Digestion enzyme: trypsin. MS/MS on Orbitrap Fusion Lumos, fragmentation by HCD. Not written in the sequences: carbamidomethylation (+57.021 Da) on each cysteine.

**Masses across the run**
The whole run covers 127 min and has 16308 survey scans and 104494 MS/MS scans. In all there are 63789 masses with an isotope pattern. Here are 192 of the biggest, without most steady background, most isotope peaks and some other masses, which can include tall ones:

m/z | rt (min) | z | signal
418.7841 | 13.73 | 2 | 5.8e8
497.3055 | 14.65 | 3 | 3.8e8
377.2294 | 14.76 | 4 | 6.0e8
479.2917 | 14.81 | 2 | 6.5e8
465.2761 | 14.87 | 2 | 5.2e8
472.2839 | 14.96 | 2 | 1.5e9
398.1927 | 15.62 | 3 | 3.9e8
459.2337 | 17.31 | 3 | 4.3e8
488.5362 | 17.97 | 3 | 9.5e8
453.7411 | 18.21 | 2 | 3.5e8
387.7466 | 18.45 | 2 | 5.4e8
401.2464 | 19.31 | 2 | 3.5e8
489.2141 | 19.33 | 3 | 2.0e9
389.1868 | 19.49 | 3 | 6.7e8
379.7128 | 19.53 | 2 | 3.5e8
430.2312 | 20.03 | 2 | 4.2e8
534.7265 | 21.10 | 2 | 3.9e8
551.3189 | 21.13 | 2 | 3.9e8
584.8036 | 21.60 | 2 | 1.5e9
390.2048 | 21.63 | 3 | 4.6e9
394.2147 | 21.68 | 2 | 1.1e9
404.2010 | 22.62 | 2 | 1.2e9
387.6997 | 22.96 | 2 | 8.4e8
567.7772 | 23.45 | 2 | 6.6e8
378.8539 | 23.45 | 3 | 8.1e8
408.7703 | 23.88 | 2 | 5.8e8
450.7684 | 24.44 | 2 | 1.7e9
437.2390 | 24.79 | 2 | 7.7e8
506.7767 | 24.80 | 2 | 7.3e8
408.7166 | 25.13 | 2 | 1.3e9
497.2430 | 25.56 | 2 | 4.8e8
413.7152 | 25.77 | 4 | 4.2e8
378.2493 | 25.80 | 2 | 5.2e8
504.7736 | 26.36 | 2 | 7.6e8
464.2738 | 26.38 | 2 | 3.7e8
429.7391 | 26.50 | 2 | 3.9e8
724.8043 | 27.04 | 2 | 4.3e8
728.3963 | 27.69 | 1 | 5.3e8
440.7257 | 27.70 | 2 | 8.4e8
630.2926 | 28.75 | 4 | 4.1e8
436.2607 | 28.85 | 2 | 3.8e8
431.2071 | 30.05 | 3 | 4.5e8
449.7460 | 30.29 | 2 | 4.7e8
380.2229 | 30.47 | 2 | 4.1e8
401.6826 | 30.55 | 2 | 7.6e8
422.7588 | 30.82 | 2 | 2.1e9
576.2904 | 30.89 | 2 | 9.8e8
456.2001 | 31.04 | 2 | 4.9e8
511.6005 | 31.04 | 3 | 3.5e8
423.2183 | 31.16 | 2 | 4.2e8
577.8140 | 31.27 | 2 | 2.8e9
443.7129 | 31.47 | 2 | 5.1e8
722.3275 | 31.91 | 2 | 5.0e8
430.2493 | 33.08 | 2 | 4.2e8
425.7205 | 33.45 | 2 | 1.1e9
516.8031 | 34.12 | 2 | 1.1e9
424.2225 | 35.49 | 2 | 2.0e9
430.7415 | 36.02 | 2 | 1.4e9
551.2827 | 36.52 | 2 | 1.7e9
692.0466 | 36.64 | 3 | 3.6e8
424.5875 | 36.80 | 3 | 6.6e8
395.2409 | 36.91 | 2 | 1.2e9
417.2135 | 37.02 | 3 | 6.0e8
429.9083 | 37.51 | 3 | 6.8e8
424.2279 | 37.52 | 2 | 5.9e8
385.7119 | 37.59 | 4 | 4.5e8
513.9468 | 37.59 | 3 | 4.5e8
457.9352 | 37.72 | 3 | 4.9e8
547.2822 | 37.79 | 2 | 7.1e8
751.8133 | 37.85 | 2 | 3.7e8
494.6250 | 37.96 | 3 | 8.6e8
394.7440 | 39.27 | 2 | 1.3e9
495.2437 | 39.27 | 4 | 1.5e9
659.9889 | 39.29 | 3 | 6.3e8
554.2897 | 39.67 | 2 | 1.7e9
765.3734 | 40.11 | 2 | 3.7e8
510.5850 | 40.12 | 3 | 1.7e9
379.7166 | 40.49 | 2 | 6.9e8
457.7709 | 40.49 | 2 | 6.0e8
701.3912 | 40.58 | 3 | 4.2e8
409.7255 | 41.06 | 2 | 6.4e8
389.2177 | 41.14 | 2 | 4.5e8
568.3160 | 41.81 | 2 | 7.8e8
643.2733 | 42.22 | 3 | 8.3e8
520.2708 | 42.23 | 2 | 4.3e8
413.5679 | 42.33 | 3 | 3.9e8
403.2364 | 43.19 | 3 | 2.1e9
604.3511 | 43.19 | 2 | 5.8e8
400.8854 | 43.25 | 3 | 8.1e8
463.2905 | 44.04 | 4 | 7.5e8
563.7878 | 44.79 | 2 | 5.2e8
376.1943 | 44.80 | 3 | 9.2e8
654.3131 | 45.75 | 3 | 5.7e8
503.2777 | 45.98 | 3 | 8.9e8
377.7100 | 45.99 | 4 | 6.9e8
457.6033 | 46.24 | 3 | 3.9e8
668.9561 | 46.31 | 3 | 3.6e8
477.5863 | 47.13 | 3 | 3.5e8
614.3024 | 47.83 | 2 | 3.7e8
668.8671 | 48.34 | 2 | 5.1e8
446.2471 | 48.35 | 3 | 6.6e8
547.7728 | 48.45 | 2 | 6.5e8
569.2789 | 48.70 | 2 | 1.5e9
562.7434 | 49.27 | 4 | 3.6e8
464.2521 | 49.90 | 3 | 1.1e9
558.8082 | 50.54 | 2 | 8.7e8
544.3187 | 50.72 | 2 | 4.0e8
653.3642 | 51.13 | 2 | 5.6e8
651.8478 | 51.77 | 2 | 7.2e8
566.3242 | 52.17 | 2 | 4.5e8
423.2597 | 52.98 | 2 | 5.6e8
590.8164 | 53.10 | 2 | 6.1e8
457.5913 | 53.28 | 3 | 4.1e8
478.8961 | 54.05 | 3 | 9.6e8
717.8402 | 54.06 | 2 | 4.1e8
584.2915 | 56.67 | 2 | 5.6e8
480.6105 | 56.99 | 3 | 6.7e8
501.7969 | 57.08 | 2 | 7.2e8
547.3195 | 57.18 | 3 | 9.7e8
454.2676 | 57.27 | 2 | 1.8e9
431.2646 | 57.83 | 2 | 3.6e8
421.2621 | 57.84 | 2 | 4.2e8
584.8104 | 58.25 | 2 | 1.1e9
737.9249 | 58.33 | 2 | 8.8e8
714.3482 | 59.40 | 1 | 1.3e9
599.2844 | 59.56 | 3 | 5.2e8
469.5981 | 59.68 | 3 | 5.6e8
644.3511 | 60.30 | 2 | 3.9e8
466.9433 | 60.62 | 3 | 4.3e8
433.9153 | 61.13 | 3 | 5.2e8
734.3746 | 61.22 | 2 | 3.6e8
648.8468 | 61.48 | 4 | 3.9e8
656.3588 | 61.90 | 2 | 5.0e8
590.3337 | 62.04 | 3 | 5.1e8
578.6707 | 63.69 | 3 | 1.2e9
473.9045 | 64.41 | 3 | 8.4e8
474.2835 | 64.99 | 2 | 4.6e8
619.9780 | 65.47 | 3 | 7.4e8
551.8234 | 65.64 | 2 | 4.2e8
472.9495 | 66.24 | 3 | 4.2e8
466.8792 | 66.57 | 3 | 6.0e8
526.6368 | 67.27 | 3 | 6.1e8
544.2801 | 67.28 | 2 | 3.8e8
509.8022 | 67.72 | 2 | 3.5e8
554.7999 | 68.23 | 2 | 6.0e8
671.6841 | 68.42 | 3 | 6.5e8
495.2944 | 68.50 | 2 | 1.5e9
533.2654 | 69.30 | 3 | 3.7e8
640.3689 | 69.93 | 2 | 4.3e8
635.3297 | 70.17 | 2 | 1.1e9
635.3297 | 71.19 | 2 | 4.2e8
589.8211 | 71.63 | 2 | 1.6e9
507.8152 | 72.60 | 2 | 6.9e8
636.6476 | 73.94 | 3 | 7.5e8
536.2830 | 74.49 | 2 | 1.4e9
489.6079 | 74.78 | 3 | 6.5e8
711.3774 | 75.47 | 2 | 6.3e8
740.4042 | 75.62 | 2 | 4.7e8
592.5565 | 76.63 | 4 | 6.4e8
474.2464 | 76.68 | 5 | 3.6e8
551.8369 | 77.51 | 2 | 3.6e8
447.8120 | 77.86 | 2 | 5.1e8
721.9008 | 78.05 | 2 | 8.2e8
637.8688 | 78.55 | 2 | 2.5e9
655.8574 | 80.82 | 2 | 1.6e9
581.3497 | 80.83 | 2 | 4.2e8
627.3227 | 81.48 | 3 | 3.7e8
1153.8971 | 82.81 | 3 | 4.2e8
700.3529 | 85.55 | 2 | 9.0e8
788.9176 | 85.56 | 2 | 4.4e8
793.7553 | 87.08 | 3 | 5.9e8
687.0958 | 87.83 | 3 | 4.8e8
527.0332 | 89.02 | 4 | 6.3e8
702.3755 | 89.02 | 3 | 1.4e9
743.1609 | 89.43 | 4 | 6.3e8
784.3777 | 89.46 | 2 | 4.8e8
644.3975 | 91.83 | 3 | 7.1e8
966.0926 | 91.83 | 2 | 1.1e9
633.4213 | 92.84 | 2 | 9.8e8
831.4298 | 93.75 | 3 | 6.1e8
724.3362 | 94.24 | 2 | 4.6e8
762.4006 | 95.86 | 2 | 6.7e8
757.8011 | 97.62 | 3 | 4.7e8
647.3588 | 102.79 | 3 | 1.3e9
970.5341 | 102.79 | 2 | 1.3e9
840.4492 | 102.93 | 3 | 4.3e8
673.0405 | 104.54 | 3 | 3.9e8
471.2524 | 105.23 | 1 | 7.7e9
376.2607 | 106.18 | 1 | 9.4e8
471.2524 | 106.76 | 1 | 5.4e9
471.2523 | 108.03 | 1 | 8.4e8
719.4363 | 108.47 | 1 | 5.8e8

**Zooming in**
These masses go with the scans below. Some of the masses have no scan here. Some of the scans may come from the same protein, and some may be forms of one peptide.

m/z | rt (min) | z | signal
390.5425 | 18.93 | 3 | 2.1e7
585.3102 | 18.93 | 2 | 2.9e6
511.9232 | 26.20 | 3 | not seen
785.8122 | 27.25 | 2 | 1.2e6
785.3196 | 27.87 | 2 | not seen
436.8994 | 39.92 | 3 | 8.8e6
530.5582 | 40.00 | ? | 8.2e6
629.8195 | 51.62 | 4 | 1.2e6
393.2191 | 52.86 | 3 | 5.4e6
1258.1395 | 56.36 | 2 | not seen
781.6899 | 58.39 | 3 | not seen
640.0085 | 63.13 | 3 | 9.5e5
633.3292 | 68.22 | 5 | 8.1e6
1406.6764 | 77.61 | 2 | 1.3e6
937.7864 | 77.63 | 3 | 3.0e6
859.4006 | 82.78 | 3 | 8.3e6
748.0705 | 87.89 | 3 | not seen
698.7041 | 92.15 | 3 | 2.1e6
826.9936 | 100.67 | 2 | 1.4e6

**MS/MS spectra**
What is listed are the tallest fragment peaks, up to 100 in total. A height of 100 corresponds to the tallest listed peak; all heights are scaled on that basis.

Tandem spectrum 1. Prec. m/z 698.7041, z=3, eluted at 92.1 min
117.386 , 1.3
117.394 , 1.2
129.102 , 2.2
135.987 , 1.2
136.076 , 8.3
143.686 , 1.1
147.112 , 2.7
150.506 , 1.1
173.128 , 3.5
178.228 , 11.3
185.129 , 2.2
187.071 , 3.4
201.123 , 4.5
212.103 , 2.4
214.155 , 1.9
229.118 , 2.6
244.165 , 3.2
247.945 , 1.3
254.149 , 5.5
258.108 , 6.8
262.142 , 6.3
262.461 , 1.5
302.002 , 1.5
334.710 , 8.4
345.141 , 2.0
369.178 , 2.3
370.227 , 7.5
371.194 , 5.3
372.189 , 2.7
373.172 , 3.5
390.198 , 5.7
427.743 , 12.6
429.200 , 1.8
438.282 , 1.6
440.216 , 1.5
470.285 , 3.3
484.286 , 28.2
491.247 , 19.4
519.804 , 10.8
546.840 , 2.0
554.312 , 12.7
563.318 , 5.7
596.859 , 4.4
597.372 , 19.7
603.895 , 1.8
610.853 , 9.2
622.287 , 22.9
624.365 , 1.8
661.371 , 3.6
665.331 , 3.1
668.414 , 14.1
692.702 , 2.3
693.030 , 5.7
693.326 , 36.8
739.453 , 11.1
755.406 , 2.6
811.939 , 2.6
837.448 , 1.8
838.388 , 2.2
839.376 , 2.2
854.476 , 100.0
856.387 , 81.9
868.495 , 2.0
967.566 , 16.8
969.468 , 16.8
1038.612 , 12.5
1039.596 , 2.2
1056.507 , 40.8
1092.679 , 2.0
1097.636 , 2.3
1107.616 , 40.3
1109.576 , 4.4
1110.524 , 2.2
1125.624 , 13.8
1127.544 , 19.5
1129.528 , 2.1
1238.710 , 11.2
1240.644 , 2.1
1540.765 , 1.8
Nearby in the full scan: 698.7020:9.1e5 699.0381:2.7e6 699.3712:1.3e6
Best hit: RDLVLAADLASLYAMTQDK [99%]
Ion assignments: 129.102 [y1-H2O], 136.076 [immonium Y], 147.112 [y1], 173.128 [int SL-CO], 185.129 [int LA], 187.071 [int AD], 201.123 [int SL], 229.118 [int DL], 258.108 [int AAD], 262.142 [y2], 334.710 [b6^2+], 345.141 [int TQD], 370.227 [b7^2+], 371.194 [int LAAD], 372.189 [y3-H2O], 373.172 [y3-NH3], 390.198 [y3], 427.743 [b8^2+], 484.286 [b4], 491.247 [y4], 519.804 [b10^2+], 554.312 [b11-H2O^2+], 563.318 [b11^2+], 597.372 [b5], 610.853 [b12-H2O^2+], 622.287 [y5], 668.414 [b6], 692.702 [p-H2O^3+], 693.030 [p-NH3^3+], 693.326 [y6], 739.453 [b7], 837.448 [b8-NH3], 838.388 [y7-H2O], 839.376 [y7-NH3], 854.476 [b8], 856.387 [y7], 967.566 [b9], 969.468 [y8], 1038.612 [b10], 1056.507 [y9], 1097.636 [a11], 1107.616 [b11-H2O], 1110.524 [y10-NH3], 1125.624 [b11], 1127.544 [y10], 1238.710 [b12], 1240.644 [y11]

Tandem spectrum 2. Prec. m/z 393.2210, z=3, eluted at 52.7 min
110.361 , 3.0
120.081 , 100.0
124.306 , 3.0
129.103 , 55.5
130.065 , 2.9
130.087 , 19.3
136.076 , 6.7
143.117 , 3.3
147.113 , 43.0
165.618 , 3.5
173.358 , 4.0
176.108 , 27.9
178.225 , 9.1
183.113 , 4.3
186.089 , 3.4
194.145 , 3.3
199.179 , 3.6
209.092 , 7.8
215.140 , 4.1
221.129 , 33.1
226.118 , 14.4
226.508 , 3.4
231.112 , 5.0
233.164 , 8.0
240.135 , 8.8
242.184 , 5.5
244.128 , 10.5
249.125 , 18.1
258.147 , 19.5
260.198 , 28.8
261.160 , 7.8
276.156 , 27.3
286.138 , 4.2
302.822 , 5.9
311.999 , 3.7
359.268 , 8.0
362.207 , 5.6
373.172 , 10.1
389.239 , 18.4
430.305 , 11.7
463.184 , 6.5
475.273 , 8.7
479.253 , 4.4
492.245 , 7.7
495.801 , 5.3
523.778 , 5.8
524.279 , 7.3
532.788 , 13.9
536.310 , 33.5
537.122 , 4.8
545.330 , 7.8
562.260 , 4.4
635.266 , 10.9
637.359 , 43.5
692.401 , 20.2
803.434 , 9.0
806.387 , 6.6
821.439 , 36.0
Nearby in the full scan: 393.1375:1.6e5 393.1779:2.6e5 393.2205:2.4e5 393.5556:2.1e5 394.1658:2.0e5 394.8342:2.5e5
Best hit: IDKEFDAVLK [99%]
Ion assignments: 120.081 [immonium F], 129.103 [y1-H2O], 130.087 [y1-NH3], 147.113 [y1], 260.198 [y2], 359.268 [y3], 373.172 [int DKE], 430.305 [y4], 463.184 [int EFDA], 475.273 [y8^2+], 523.778 [y9-H2O^2+], 524.279 [y9-NH3^2+], 532.788 [y9^2+], 545.330 [y5], 692.401 [y6], 803.434 [y7-H2O], 821.439 [y7]

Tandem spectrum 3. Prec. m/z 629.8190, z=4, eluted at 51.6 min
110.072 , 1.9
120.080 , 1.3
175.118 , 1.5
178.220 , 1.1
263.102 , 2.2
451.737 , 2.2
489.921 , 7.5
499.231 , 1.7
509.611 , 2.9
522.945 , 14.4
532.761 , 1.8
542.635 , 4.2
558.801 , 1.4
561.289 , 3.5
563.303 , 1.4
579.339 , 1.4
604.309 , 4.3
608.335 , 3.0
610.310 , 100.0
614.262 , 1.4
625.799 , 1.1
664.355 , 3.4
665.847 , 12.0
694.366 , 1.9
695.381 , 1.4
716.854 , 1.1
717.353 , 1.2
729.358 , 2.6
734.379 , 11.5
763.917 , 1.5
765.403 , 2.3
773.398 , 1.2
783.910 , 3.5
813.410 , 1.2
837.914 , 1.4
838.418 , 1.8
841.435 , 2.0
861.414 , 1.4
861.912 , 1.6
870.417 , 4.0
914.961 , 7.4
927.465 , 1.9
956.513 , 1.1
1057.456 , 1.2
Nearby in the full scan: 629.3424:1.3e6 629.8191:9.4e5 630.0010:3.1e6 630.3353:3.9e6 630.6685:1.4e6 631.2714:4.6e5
Best hit: VREEGTGLELTGHGSSEITN[Deamidated]TLSK [85%]; alternatively something else [15%]
Ion assignments: 110.072 [immonium H], 120.080 [b2-NH3^2+], 563.303 [y5], 664.355 [y6], 716.854 [y14^2+], 717.353 [y14^2+ iso1], 729.358 [b7], 773.398 [y15^2+], 837.914 [y16^2+], 838.418 [y16^2+ iso1], 861.414 [b17-H2O^2+], 861.912 [b17-NH3^2+], 870.417 [b17^2+]

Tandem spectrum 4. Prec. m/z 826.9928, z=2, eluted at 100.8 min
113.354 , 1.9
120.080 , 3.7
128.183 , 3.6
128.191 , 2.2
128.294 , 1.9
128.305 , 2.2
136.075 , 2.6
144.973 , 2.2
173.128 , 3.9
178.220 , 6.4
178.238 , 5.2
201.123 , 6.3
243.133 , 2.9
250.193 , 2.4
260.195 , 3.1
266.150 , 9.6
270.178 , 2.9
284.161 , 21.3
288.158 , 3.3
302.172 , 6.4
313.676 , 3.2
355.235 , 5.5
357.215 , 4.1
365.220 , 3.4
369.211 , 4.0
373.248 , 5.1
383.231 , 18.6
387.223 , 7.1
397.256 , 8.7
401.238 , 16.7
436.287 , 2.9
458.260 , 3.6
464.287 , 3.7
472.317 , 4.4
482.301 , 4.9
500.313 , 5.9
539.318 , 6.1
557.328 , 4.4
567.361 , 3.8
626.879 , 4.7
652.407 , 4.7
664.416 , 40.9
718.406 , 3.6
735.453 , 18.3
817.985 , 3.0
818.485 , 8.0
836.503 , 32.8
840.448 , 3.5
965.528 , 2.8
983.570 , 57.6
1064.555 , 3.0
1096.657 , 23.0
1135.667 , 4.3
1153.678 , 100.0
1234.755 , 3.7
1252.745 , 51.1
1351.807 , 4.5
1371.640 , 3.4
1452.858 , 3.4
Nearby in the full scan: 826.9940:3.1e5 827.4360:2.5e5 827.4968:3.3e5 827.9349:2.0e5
Best hit: LSTVVGLFTAPGLHLK [99%]
Ion assignments: 120.080 [immonium F], 173.128 [a2], 201.123 [b2], 260.195 [y2], 284.161 [b3-H2O], 288.158 [int STV], 302.172 [b3], 357.215 [int TVVG], 373.248 [a4], 383.231 [b4-H2O], 387.223 [int STVV], 397.256 [y3], 401.238 [b4], 472.317 [a5], 482.301 [b5-H2O], 500.313 [b5], 539.318 [b6-H2O], 557.328 [b6], 567.361 [y5], 626.879 [y12^2+], 652.407 [b7-H2O], 664.416 [y6], 735.453 [y7], 817.985 [p-H2O^2+], 818.485 [p-NH3^2+], 836.503 [y8], 983.570 [y9], 1096.657 [y10], 1135.667 [y11-H2O], 1153.678 [y11], 1234.755 [y12-H2O], 1252.745 [y12], 1351.807 [y13], 1452.858 [y14]

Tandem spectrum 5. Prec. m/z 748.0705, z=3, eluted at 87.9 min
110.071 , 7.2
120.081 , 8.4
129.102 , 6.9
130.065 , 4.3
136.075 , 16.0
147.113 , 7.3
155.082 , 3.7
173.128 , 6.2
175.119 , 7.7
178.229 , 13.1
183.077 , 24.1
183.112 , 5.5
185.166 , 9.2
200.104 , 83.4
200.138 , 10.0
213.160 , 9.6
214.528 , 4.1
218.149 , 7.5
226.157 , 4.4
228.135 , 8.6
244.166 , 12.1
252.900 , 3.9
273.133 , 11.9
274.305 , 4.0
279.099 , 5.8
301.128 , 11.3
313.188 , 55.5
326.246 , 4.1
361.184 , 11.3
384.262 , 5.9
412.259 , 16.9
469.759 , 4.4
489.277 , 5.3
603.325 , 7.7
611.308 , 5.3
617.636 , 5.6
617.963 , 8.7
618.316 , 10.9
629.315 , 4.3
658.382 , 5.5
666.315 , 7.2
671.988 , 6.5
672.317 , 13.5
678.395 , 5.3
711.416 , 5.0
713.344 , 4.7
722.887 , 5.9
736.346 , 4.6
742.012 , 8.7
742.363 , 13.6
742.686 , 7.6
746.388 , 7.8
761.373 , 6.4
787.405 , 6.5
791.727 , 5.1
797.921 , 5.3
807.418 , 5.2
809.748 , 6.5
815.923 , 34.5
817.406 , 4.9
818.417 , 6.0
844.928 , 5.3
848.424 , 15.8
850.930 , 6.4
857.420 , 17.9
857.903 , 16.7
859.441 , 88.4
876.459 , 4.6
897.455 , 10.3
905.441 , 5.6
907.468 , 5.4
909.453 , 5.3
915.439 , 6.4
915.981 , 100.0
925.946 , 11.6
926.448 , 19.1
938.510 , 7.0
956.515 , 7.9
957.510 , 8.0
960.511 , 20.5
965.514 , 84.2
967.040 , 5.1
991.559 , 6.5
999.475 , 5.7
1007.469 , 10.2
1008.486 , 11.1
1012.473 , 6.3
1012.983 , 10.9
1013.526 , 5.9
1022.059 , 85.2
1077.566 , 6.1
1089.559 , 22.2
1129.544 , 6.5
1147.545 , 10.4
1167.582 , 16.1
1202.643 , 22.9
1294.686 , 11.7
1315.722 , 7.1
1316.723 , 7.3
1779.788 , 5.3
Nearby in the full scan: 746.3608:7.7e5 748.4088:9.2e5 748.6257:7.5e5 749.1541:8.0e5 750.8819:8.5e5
Best hit: AQLVLSGEELLETLQEKGER [99%]
Ion assignments: 175.119 [y1], 183.077 [b2-NH3], 185.166 [int LV-CO], 200.104 [b2], 213.160 [int LV], 313.188 [b3], 326.246 [int LVL], 361.184 [y3], 384.262 [a4], 412.259 [b4], 489.277 [y4], 618.316 [y5], 722.887 [y12^2+], 746.388 [y6], 787.405 [y13^2+], 807.418 [y14-NH3^2+], 815.923 [y14^2+], 850.930 [y15-NH3^2+], 859.441 [y15^2+], 907.468 [y16-NH3^2+], 915.981 [y16^2+], 956.515 [y17-H2O^2+], 960.511 [y8], 965.514 [y17^2+], 1013.526 [y18-NH3^2+], 1022.059 [y18^2+], 1077.566 [y19-NH3^2+], 1089.559 [y9], 1202.643 [y10], 1315.722 [y11], 1316.723 [y11 iso1]

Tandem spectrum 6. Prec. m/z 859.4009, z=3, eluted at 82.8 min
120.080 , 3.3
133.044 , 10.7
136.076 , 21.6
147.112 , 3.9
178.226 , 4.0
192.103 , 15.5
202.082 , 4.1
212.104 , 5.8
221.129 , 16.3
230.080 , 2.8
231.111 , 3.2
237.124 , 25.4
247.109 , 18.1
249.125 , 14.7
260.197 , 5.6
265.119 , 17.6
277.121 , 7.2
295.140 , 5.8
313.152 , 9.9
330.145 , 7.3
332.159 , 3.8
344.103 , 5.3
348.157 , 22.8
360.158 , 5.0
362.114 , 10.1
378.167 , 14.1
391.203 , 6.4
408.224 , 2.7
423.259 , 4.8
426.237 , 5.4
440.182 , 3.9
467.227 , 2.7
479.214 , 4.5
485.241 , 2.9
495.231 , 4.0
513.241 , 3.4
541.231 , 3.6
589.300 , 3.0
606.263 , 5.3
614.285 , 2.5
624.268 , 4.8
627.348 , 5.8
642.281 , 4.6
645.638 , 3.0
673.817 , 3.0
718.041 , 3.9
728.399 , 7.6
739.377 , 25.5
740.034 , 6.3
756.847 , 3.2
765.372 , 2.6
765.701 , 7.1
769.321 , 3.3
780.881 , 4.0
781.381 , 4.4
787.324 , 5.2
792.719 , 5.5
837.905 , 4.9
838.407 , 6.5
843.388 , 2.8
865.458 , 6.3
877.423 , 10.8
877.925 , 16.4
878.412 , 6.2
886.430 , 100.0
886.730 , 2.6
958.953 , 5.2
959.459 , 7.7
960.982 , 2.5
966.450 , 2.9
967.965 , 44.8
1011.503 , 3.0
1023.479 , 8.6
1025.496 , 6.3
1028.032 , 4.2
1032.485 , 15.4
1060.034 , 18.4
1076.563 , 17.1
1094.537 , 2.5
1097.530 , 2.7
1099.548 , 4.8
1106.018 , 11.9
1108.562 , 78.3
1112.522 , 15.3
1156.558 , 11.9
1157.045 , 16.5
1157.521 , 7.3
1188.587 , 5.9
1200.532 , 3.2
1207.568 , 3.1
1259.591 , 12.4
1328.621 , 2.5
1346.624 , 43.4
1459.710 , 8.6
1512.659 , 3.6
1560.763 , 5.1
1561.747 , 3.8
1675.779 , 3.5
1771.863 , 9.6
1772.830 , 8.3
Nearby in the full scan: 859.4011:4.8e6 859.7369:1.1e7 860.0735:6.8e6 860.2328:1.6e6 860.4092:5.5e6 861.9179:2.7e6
Best hit: YTTFEYPNTISFSCHTGFYLK [99%]
Ion assignments: 120.080 [immonium F], 133.044 [immonium C(cam)], 136.076 [immonium Y], 147.112 [y1], 212.104 [int PN], 221.129 [int TF-CO], 237.124 [a2], 247.109 [b2-H2O], 249.125 [int TF], 260.197 [y2], 265.119 [b2], 277.121 [int FE], 295.140 [int PNT-H2O], 313.152 [int PNT], 348.157 [b3-H2O], 360.158 [int TFE-H2O], 378.167 [int TFE], 423.259 [y3], 426.237 [int PNTI], 440.182 [int FEY], 479.214 [int TTFE], 485.241 [a4], 495.231 [b4-H2O], 513.241 [b4], 541.231 [int TFEY], 614.285 [a5], 624.268 [b5-H2O], 627.348 [y5], 642.281 [b5], 673.817 [y11^2+], 728.399 [y6], 780.881 [y13^2+], 781.381 [y13^2+ iso1], 787.324 [b6-H2O], 837.905 [y14^2+], 838.407 [y14^2+ iso1], 865.458 [y7], 877.423 [y15-H2O^2+], 877.925 [y15-NH3^2+], 886.430 [y15^2+], 958.953 [y16-H2O^2+], 959.459 [y16-NH3^2+], 967.965 [y16^2+], 1023.479 [y17-H2O^2+], 1025.496 [y8], 1032.485 [y17^2+], 1106.018 [y18^2+], 1112.522 [y9], 1259.591 [y10], 1328.621 [y11-H2O], 1346.624 [y11], 1459.710 [y12], 1560.763 [y13], 1771.863 [y15]

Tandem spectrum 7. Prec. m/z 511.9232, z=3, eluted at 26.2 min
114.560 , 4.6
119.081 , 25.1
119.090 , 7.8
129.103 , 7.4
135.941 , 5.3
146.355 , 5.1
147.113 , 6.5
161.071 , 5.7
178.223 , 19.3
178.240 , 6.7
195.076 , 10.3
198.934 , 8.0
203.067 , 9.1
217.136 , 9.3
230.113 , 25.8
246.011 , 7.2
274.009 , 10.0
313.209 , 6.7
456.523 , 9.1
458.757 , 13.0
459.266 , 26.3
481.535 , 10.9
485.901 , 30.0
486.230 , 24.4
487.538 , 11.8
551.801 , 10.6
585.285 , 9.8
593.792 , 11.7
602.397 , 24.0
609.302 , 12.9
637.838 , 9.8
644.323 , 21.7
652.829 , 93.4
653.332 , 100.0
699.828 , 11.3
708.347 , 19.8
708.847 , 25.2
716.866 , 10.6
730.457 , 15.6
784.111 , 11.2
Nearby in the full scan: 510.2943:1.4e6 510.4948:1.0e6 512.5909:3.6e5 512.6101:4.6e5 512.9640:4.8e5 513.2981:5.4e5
Best hit: TQSDENEQSLRVK [99%]
Ion assignments: 129.103 [y1-H2O], 147.113 [y1], 230.113 [b2], 551.801 [y9^2+], 602.397 [y5], 609.302 [y10^2+], 644.323 [y11-NH3^2+], 652.829 [y11^2+], 653.332 [y11^2+ iso1], 708.347 [y12-NH3^2+], 708.847 [y12-NH3^2+ iso1], 716.866 [y12^2+], 730.457 [y6]

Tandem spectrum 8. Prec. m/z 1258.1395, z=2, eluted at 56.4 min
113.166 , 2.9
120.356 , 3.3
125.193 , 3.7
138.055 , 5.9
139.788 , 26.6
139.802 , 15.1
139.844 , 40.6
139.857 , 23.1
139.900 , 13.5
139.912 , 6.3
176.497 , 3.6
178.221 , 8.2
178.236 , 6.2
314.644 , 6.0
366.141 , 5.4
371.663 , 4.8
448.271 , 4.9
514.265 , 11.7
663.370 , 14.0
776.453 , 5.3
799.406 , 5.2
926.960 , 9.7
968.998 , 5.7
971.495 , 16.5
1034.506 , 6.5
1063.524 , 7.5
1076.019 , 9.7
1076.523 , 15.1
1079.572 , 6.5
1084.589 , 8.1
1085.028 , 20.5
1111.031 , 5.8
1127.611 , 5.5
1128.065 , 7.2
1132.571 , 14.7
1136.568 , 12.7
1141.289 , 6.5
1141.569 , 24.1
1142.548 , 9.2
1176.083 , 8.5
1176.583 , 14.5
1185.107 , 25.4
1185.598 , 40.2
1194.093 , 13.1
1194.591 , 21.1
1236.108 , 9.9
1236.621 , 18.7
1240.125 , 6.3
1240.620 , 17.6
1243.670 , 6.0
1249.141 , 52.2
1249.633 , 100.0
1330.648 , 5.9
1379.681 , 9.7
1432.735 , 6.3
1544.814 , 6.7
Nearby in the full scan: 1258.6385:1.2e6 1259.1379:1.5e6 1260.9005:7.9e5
Best hit: VREEGTGLELTGHGSSEITNTLSK [90%]
Ion assignments: 448.271 [y4], 514.265 [b4], 663.370 [y6], 776.453 [y7], 926.960 [b18^2+], 971.495 [b9], 1034.506 [b20^2+], 1076.019 [b21-H2O^2+], 1076.523 [b21-NH3^2+], 1079.572 [y10], 1085.028 [b21^2+], 1132.571 [b22-H2O^2+], 1136.568 [y11], 1141.569 [b22^2+], 1176.083 [b23-H2O^2+], 1176.583 [b23-NH3^2+], 1185.598 [b11], 1249.141 [p-H2O^2+], 1249.633 [p-NH3^2+], 1330.648 [y13], 1379.681 [b13], 1544.814 [y15]

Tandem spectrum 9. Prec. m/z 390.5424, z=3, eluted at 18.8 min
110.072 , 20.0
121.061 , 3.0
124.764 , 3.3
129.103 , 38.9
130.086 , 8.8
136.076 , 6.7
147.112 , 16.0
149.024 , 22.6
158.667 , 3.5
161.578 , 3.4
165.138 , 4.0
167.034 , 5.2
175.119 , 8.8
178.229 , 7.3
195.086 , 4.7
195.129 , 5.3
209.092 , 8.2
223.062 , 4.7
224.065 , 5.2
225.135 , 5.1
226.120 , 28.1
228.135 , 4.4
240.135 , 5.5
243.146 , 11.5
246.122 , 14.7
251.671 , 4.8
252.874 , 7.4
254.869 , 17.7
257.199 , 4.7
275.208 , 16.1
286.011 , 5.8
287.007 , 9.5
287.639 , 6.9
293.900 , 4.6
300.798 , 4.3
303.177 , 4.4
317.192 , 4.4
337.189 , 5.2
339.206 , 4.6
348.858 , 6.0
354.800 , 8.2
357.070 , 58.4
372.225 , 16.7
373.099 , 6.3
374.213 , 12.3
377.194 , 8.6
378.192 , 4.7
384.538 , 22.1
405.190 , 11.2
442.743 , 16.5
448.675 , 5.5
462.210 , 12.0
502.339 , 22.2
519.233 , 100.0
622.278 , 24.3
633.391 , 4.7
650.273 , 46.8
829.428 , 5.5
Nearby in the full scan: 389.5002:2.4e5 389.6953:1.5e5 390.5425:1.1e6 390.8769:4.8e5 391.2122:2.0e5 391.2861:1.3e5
Best hit: EGVHGGMINKK [99%]
Ion assignments: 110.072 [immonium H], 129.103 [y1-H2O], 130.086 [y1-NH3], 147.112 [y1], 195.086 [int HG], 195.129 [y3^2+], 228.135 [int IN], 243.146 [int NK], 251.671 [y4^2+], 257.199 [y2-H2O], 275.208 [y2], 317.192 [y5^2+], 337.189 [y6-NH3^2+], 372.225 [y3-NH3], 374.213 [y7^2+], 384.538 [p-H2O^3+], 405.190 [b4-H2O], 442.743 [y8^2+], 462.210 [b5-H2O], 502.339 [y4], 519.233 [b6-H2O], 650.273 [b7-H2O]

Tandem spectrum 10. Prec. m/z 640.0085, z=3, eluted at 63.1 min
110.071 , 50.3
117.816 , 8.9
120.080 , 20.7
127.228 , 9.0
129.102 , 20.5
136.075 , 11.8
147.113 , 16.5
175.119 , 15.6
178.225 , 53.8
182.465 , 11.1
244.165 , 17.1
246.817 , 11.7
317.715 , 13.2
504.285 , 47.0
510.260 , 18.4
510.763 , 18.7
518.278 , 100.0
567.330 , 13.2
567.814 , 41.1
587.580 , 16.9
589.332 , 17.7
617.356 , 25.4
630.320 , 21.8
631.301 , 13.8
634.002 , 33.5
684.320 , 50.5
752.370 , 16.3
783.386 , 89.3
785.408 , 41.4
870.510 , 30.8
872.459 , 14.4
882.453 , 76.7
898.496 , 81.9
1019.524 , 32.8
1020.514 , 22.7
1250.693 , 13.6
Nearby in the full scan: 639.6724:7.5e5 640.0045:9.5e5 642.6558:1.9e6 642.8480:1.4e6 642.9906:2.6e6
Best hit: RQLLNCLHVVTMYNR selected as M+1 [90%]
Ion assignments: 110.071 [immonium H], 136.075 [immonium Y], 175.119 [y1], 510.260 [y8^2+], 510.763 [y8^2+ iso1], 518.278 [b8^2+], 567.814 [b9^2+], 617.356 [b10^2+], 634.002 [p-NH3^3+], 684.320 [y5], 783.386 [y6], 785.408 [b6], 882.453 [y7], 898.496 [b7], 1019.524 [y8]

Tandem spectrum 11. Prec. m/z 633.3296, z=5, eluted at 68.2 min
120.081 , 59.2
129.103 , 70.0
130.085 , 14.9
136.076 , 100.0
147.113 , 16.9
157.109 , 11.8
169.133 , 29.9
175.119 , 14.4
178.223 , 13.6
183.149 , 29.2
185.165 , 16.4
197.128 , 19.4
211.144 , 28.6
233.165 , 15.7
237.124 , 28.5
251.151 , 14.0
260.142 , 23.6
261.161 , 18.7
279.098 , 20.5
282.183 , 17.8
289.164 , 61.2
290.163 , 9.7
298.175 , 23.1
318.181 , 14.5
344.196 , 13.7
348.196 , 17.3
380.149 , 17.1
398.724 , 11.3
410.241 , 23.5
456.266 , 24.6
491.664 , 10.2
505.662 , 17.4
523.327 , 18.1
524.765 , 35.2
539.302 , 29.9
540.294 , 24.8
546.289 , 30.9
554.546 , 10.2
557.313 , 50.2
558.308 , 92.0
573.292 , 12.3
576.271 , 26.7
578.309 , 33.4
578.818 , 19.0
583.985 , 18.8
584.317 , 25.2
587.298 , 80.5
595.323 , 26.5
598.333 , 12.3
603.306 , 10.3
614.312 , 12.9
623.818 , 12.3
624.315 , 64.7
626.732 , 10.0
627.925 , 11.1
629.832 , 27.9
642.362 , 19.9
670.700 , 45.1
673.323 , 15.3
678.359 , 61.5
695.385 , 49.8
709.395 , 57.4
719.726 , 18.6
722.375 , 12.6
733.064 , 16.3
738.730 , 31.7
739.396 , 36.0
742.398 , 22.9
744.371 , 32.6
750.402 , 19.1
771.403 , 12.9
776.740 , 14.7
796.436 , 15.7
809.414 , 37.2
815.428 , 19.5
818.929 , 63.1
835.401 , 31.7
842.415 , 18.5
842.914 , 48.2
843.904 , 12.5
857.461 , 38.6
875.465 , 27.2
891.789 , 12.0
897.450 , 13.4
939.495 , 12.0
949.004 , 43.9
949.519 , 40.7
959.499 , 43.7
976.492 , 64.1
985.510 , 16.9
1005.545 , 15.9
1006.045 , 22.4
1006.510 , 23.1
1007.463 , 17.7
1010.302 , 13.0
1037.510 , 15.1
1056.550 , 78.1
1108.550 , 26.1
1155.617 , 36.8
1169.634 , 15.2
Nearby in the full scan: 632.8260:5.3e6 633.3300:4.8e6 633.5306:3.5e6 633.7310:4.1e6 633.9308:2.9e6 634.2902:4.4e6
Best hit: KMPVTYDNGFLFIHTDKPVYTPHQSVK [99%]
Ion assignments: 120.081 [immonium F], 129.103 [y1-H2O], 130.085 [y1-NH3], 136.076 [immonium Y], 147.113 [y1], 260.142 [b2], 298.175 [int PVT], 318.181 [int GFL], 348.196 [y6^2+], 380.149 [int TYD], 398.724 [y7^2+], 456.266 [b4], 539.302 [b5-H2O], 540.294 [b5-NH3], 546.289 [y14^3+], 557.313 [b5], 576.271 [int PVTYD], 578.309 [y10^2+], 583.985 [y15^3+], 584.317 [y15^3+ iso1], 598.333 [y5], 642.362 [y11^2+], 670.700 [y17^3+], 678.359 [y6-NH3], 695.385 [y6], 719.726 [y18^3+], 738.730 [y19^3+], 750.402 [y13^2+], 776.740 [y20^3+], 796.436 [y7], 818.929 [y14^2+], 835.401 [b7], 875.465 [y15^2+], 949.004 [y16^2+], 959.499 [y8], 1005.545 [y17^2+], 1006.045 [y17^2+ iso1], 1155.617 [y10]
Probably co-isolated: RAPFDLFENR, charge 2, m/z 632.83; its peaks: 175.119 [y1], 289.164 [y2], 587.298 [b5], 976.492 [b8], 1037.510 [y8], 1108.550 [y9]

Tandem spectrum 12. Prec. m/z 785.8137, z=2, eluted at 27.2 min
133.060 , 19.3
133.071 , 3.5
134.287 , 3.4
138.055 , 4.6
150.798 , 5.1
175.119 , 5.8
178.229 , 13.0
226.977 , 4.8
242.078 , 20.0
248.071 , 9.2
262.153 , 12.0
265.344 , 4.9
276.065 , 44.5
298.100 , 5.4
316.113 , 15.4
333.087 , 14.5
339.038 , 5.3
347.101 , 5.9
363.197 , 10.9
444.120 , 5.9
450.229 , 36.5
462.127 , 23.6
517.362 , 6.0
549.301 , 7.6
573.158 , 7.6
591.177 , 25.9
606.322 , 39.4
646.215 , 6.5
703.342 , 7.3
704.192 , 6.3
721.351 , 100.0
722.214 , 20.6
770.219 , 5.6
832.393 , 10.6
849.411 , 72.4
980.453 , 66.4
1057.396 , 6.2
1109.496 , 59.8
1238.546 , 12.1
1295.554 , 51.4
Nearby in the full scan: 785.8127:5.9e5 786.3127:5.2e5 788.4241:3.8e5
Best hit: DCGEEMQN[Deamidated]GVSTSR [99%]
Ion assignments: 175.119 [y1], 248.071 [a2], 262.153 [y2], 276.065 [b2], 316.113 [int GEE], 333.087 [b3], 347.101 [int CGE], 363.197 [y3], 444.120 [b4-H2O], 450.229 [y4], 462.127 [b4], 549.301 [y5], 573.158 [b5-H2O], 591.177 [b5], 606.322 [y6], 703.342 [y7-H2O], 704.192 [b6-H2O], 721.351 [y7], 722.214 [b6], 832.393 [y8-NH3], 849.411 [y8], 980.453 [y9], 1109.496 [y10], 1238.546 [y11], 1295.554 [y12]

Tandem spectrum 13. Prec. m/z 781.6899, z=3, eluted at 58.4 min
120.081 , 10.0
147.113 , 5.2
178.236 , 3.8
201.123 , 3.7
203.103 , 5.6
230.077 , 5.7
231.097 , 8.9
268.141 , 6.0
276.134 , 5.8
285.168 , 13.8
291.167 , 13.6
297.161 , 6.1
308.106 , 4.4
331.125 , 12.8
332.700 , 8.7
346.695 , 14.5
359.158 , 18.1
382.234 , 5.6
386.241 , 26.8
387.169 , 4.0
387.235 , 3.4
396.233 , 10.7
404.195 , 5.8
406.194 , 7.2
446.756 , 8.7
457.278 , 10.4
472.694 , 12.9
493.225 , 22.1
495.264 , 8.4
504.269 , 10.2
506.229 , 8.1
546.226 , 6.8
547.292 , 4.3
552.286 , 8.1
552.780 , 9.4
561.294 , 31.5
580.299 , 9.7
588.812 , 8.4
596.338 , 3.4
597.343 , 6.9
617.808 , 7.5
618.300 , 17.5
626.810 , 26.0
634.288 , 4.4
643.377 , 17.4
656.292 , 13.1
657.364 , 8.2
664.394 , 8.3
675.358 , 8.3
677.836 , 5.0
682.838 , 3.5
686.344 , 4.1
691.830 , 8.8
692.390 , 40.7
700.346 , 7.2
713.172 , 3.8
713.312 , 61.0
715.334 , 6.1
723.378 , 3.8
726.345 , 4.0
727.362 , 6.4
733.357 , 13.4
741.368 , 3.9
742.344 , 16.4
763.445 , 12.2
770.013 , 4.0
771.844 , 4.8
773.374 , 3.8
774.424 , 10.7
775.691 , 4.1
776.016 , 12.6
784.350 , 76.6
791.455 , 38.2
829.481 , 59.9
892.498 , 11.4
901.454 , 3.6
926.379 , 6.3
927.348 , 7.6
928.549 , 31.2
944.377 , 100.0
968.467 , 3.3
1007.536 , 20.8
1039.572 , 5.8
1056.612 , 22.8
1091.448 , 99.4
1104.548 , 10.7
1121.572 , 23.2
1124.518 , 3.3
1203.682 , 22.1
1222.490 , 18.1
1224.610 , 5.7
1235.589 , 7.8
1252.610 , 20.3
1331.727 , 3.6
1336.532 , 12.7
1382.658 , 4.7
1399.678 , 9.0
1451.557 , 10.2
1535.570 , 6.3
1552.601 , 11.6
Best hit: QRPGGPVVTDNMFCAGYSDGSK [99%]
Ion assignments: 120.081 [immonium F], 147.113 [y1], 201.123 [int VT], 230.077 [int DN], 268.141 [b2-NH3], 285.168 [b2], 291.167 [y3], 297.161 [b6^2+], 308.106 [int FC], 331.125 [int TDN], 346.695 [b7^2+], 396.233 [b8^2+], 406.194 [y4], 446.756 [b9^2+], 472.694 [y9^2+], 493.225 [y5], 495.264 [b10-H2O^2+], 504.269 [b10^2+], 546.226 [y10^2+], 552.286 [b11-H2O^2+], 552.780 [b11-NH3^2+], 561.294 [b11^2+], 617.808 [b12-H2O^2+], 618.300 [b12-NH3^2+], 626.810 [b12^2+], 656.292 [y6], 664.394 [a7], 675.358 [b7-NH3], 691.830 [b13-NH3^2+], 692.390 [b7], 700.346 [b13^2+], 713.312 [y7], 771.844 [b14-NH3^2+], 774.424 [b8-NH3], 775.691 [p-H2O^3+], 776.016 [p-NH3^3+], 784.350 [y8], 791.455 [b8], 892.498 [b9], 926.379 [y9-H2O], 927.348 [y9-NH3], 944.377 [y9], 1007.536 [b10], 1091.448 [y10], 1104.548 [b11-NH3], 1121.572 [b11], 1222.490 [y11], 1224.610 [a12], 1235.589 [b12-NH3], 1252.610 [b12], 1336.532 [y12], 1382.658 [b13-NH3], 1399.678 [b13], 1451.557 [y13], 1535.570 [y14-NH3], 1552.601 [y14]
Probably co-isolated: TEQFQVSVSVAPAAK, charge 2, m/z 781.42; its peaks: 231.097 [b2], 359.158 [b3], 386.241 [y4], 457.278 [y5], 506.229 [b4], 634.288 [b5], 643.377 [y7], 733.357 [b6], 829.481 [y9], 928.549 [y10], 1056.612 [y11], 1203.682 [y12], 1331.727 [y13]

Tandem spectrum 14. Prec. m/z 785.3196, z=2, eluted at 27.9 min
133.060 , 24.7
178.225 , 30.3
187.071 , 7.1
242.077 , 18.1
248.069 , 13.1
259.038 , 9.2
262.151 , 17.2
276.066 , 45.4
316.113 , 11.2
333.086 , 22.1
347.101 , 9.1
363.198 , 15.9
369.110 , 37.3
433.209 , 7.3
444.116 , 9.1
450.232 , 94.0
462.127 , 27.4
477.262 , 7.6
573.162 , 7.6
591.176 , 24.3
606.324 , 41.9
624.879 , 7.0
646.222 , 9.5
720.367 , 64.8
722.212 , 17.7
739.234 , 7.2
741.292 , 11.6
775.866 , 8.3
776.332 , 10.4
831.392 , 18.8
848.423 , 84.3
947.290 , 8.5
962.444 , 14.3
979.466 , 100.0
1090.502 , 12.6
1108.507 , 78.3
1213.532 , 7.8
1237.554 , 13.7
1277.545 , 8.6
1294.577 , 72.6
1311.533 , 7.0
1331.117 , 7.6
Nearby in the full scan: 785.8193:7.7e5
Against scan 12, this peptide measures about 0.99 Da lighter. The peaks in common include scan 12's b3, b4, b5, b6, y2, y3, y4 and y6. Shifted by that mass: scan 12's y7 to 720.367, y8 to 848.423, y9 to 979.466, y10 to 1108.507, y11 to 1237.554.
Best hit: DCGEEMQNGVSTSR [99%]
Ion assignments: 187.071 [int GE], 248.069 [a2], 262.151 [y2], 276.066 [b2], 316.113 [int GEE], 333.086 [b3], 347.101 [int CGE], 363.198 [y3], 433.209 [y4-NH3], 444.116 [b4-H2O], 450.232 [y4], 462.127 [b4], 573.162 [b5-H2O], 591.176 [b5], 606.324 [y6], 720.367 [y7], 722.212 [b6], 831.392 [y8-NH3], 848.423 [y8], 947.290 [b8-NH3], 962.444 [y9-NH3], 979.466 [y9], 1090.502 [y10-H2O], 1108.507 [y10], 1237.554 [y11], 1277.545 [y12-NH3], 1294.577 [y12]

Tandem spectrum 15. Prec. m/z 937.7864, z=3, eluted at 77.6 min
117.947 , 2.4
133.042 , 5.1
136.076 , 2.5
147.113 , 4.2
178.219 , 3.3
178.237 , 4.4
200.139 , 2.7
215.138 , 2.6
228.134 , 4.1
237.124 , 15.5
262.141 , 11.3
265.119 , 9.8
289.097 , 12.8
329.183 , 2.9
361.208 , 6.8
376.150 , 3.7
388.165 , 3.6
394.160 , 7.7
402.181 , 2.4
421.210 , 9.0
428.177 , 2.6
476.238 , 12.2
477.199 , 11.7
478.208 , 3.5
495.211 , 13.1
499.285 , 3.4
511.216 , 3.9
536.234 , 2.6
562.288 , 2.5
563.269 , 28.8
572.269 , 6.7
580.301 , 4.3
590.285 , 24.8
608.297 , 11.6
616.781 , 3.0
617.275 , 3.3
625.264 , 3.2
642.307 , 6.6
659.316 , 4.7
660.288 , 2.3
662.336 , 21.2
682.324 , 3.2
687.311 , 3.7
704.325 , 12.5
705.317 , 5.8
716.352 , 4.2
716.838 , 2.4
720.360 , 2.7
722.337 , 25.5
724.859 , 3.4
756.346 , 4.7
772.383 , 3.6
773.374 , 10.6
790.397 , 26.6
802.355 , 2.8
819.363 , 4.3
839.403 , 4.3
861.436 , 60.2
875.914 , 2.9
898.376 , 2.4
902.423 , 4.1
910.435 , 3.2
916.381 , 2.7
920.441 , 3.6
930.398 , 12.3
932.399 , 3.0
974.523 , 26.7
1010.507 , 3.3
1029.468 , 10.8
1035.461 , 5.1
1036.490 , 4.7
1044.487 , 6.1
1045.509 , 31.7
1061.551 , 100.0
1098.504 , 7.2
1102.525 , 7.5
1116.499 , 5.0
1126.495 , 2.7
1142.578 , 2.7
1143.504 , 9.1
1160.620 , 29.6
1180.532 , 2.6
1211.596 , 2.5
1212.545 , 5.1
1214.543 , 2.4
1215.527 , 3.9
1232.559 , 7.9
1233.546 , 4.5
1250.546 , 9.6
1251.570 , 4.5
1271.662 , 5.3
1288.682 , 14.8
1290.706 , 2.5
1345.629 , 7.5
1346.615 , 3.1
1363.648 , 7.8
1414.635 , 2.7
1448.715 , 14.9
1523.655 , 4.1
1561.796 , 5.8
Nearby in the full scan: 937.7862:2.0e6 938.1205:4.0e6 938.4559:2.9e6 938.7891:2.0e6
Best hit: TYETINPTDGSALCQVSLAQVSDVDK [99%]
Ion assignments: 133.042 [immonium C(cam)], 136.076 [immonium Y], 147.113 [y1], 200.139 [int IN-CO], 215.138 [int TI], 228.134 [int IN], 237.124 [a2], 262.141 [y2], 265.119 [b2], 289.097 [int CQ], 329.183 [int TIN], 361.208 [y3], 376.150 [b3-H2O], 388.165 [int CQV], 394.160 [b3], 402.181 [int LCQ], 428.177 [int NPTD], 476.238 [y4], 477.199 [b4-H2O], 495.211 [b4], 563.269 [y5], 580.301 [a5], 590.285 [b5-H2O], 608.297 [b5], 662.336 [y6], 704.325 [b6-H2O], 705.317 [b6-NH3], 716.352 [y13-NH3^2+], 722.337 [b6], 724.859 [y13^2+], 772.383 [y7-H2O], 773.374 [y7-NH3], 790.397 [y7], 802.355 [b7-NH3], 861.436 [y8], 902.423 [b8-H2O], 920.441 [b8], 974.523 [y9], 1035.461 [b9], 1036.490 [y20-H2O^2+], 1045.509 [y20^2+], 1061.551 [y10], 1102.525 [y21^2+], 1160.620 [y11], 1232.559 [b12-H2O], 1233.546 [b12-NH3], 1250.546 [b12], 1271.662 [y12-NH3], 1288.682 [y12], 1345.629 [b13-H2O], 1346.615 [b13-NH3], 1363.648 [b13], 1448.715 [y13], 1523.655 [b14], 1561.796 [y14]

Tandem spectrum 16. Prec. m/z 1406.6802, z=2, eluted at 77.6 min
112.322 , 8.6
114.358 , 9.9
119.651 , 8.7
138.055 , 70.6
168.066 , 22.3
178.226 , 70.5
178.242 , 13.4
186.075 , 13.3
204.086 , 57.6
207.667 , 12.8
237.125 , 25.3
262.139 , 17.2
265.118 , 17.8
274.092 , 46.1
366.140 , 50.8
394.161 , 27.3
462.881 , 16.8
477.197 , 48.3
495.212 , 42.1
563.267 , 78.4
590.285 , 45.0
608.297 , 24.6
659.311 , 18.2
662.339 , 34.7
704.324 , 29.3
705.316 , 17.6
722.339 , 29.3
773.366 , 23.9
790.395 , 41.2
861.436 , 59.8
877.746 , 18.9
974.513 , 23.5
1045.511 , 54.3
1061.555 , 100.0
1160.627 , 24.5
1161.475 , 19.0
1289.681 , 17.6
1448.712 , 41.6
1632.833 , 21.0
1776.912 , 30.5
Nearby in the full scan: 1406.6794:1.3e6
Best hit: TYETINPTDGSALCQVSLAQVSDVDK selected as M+1 [99%]
Ion assignments: 237.125 [a2], 262.139 [y2], 265.118 [b2], 394.161 [b3], 477.197 [b4-H2O], 495.212 [b4], 563.267 [y5], 590.285 [b5-H2O], 608.297 [b5], 662.339 [y6], 704.324 [b6-H2O], 705.316 [b6-NH3], 722.339 [b6], 773.366 [y7-NH3], 790.395 [y7], 861.436 [y8], 974.513 [y9], 1045.511 [y20^2+], 1061.555 [y10], 1160.627 [y11], 1448.712 [y13], 1632.833 [y15], 1776.912 [y17]

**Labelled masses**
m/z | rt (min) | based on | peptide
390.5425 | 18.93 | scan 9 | EGVHGGMINKK
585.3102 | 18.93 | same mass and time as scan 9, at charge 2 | EGVHGGMINKK
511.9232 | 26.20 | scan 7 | TQSDENEQSLRVK
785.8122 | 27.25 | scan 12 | DCGEEMQN[Deamidated]GVSTSR
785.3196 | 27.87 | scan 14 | DCGEEMQNGVSTSR
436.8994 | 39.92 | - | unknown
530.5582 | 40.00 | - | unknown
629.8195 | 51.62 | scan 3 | VREEGTGLELTGHGSSEITN[Deamidated]TLSK
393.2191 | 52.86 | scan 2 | IDKEFDAVLK
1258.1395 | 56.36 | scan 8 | VREEGTGLELTGHGSSEITNTLSK
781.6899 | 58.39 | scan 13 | QRPGGPVVTDNMFCAGYSDGSK
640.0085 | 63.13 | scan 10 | RQLLNCLHVVTMYNR selected as M+1
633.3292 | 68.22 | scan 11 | KMPVTYDNGFLFIHTDKPVYTPHQSVK
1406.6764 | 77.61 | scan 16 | TYETINPTDGSALCQVSLAQVSDVDK selected as M+1
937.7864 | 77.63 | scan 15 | TYETINPTDGSALCQVSLAQVSDVDK
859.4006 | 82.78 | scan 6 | YTTFEYPNTISFSCHTGFYLK
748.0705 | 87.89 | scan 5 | AQLVLSGEELLETLQEKGER
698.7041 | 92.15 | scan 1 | RDLVLAADLASLYAMTQDK
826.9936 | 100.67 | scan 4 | LSTVVGLFTAPGLHLK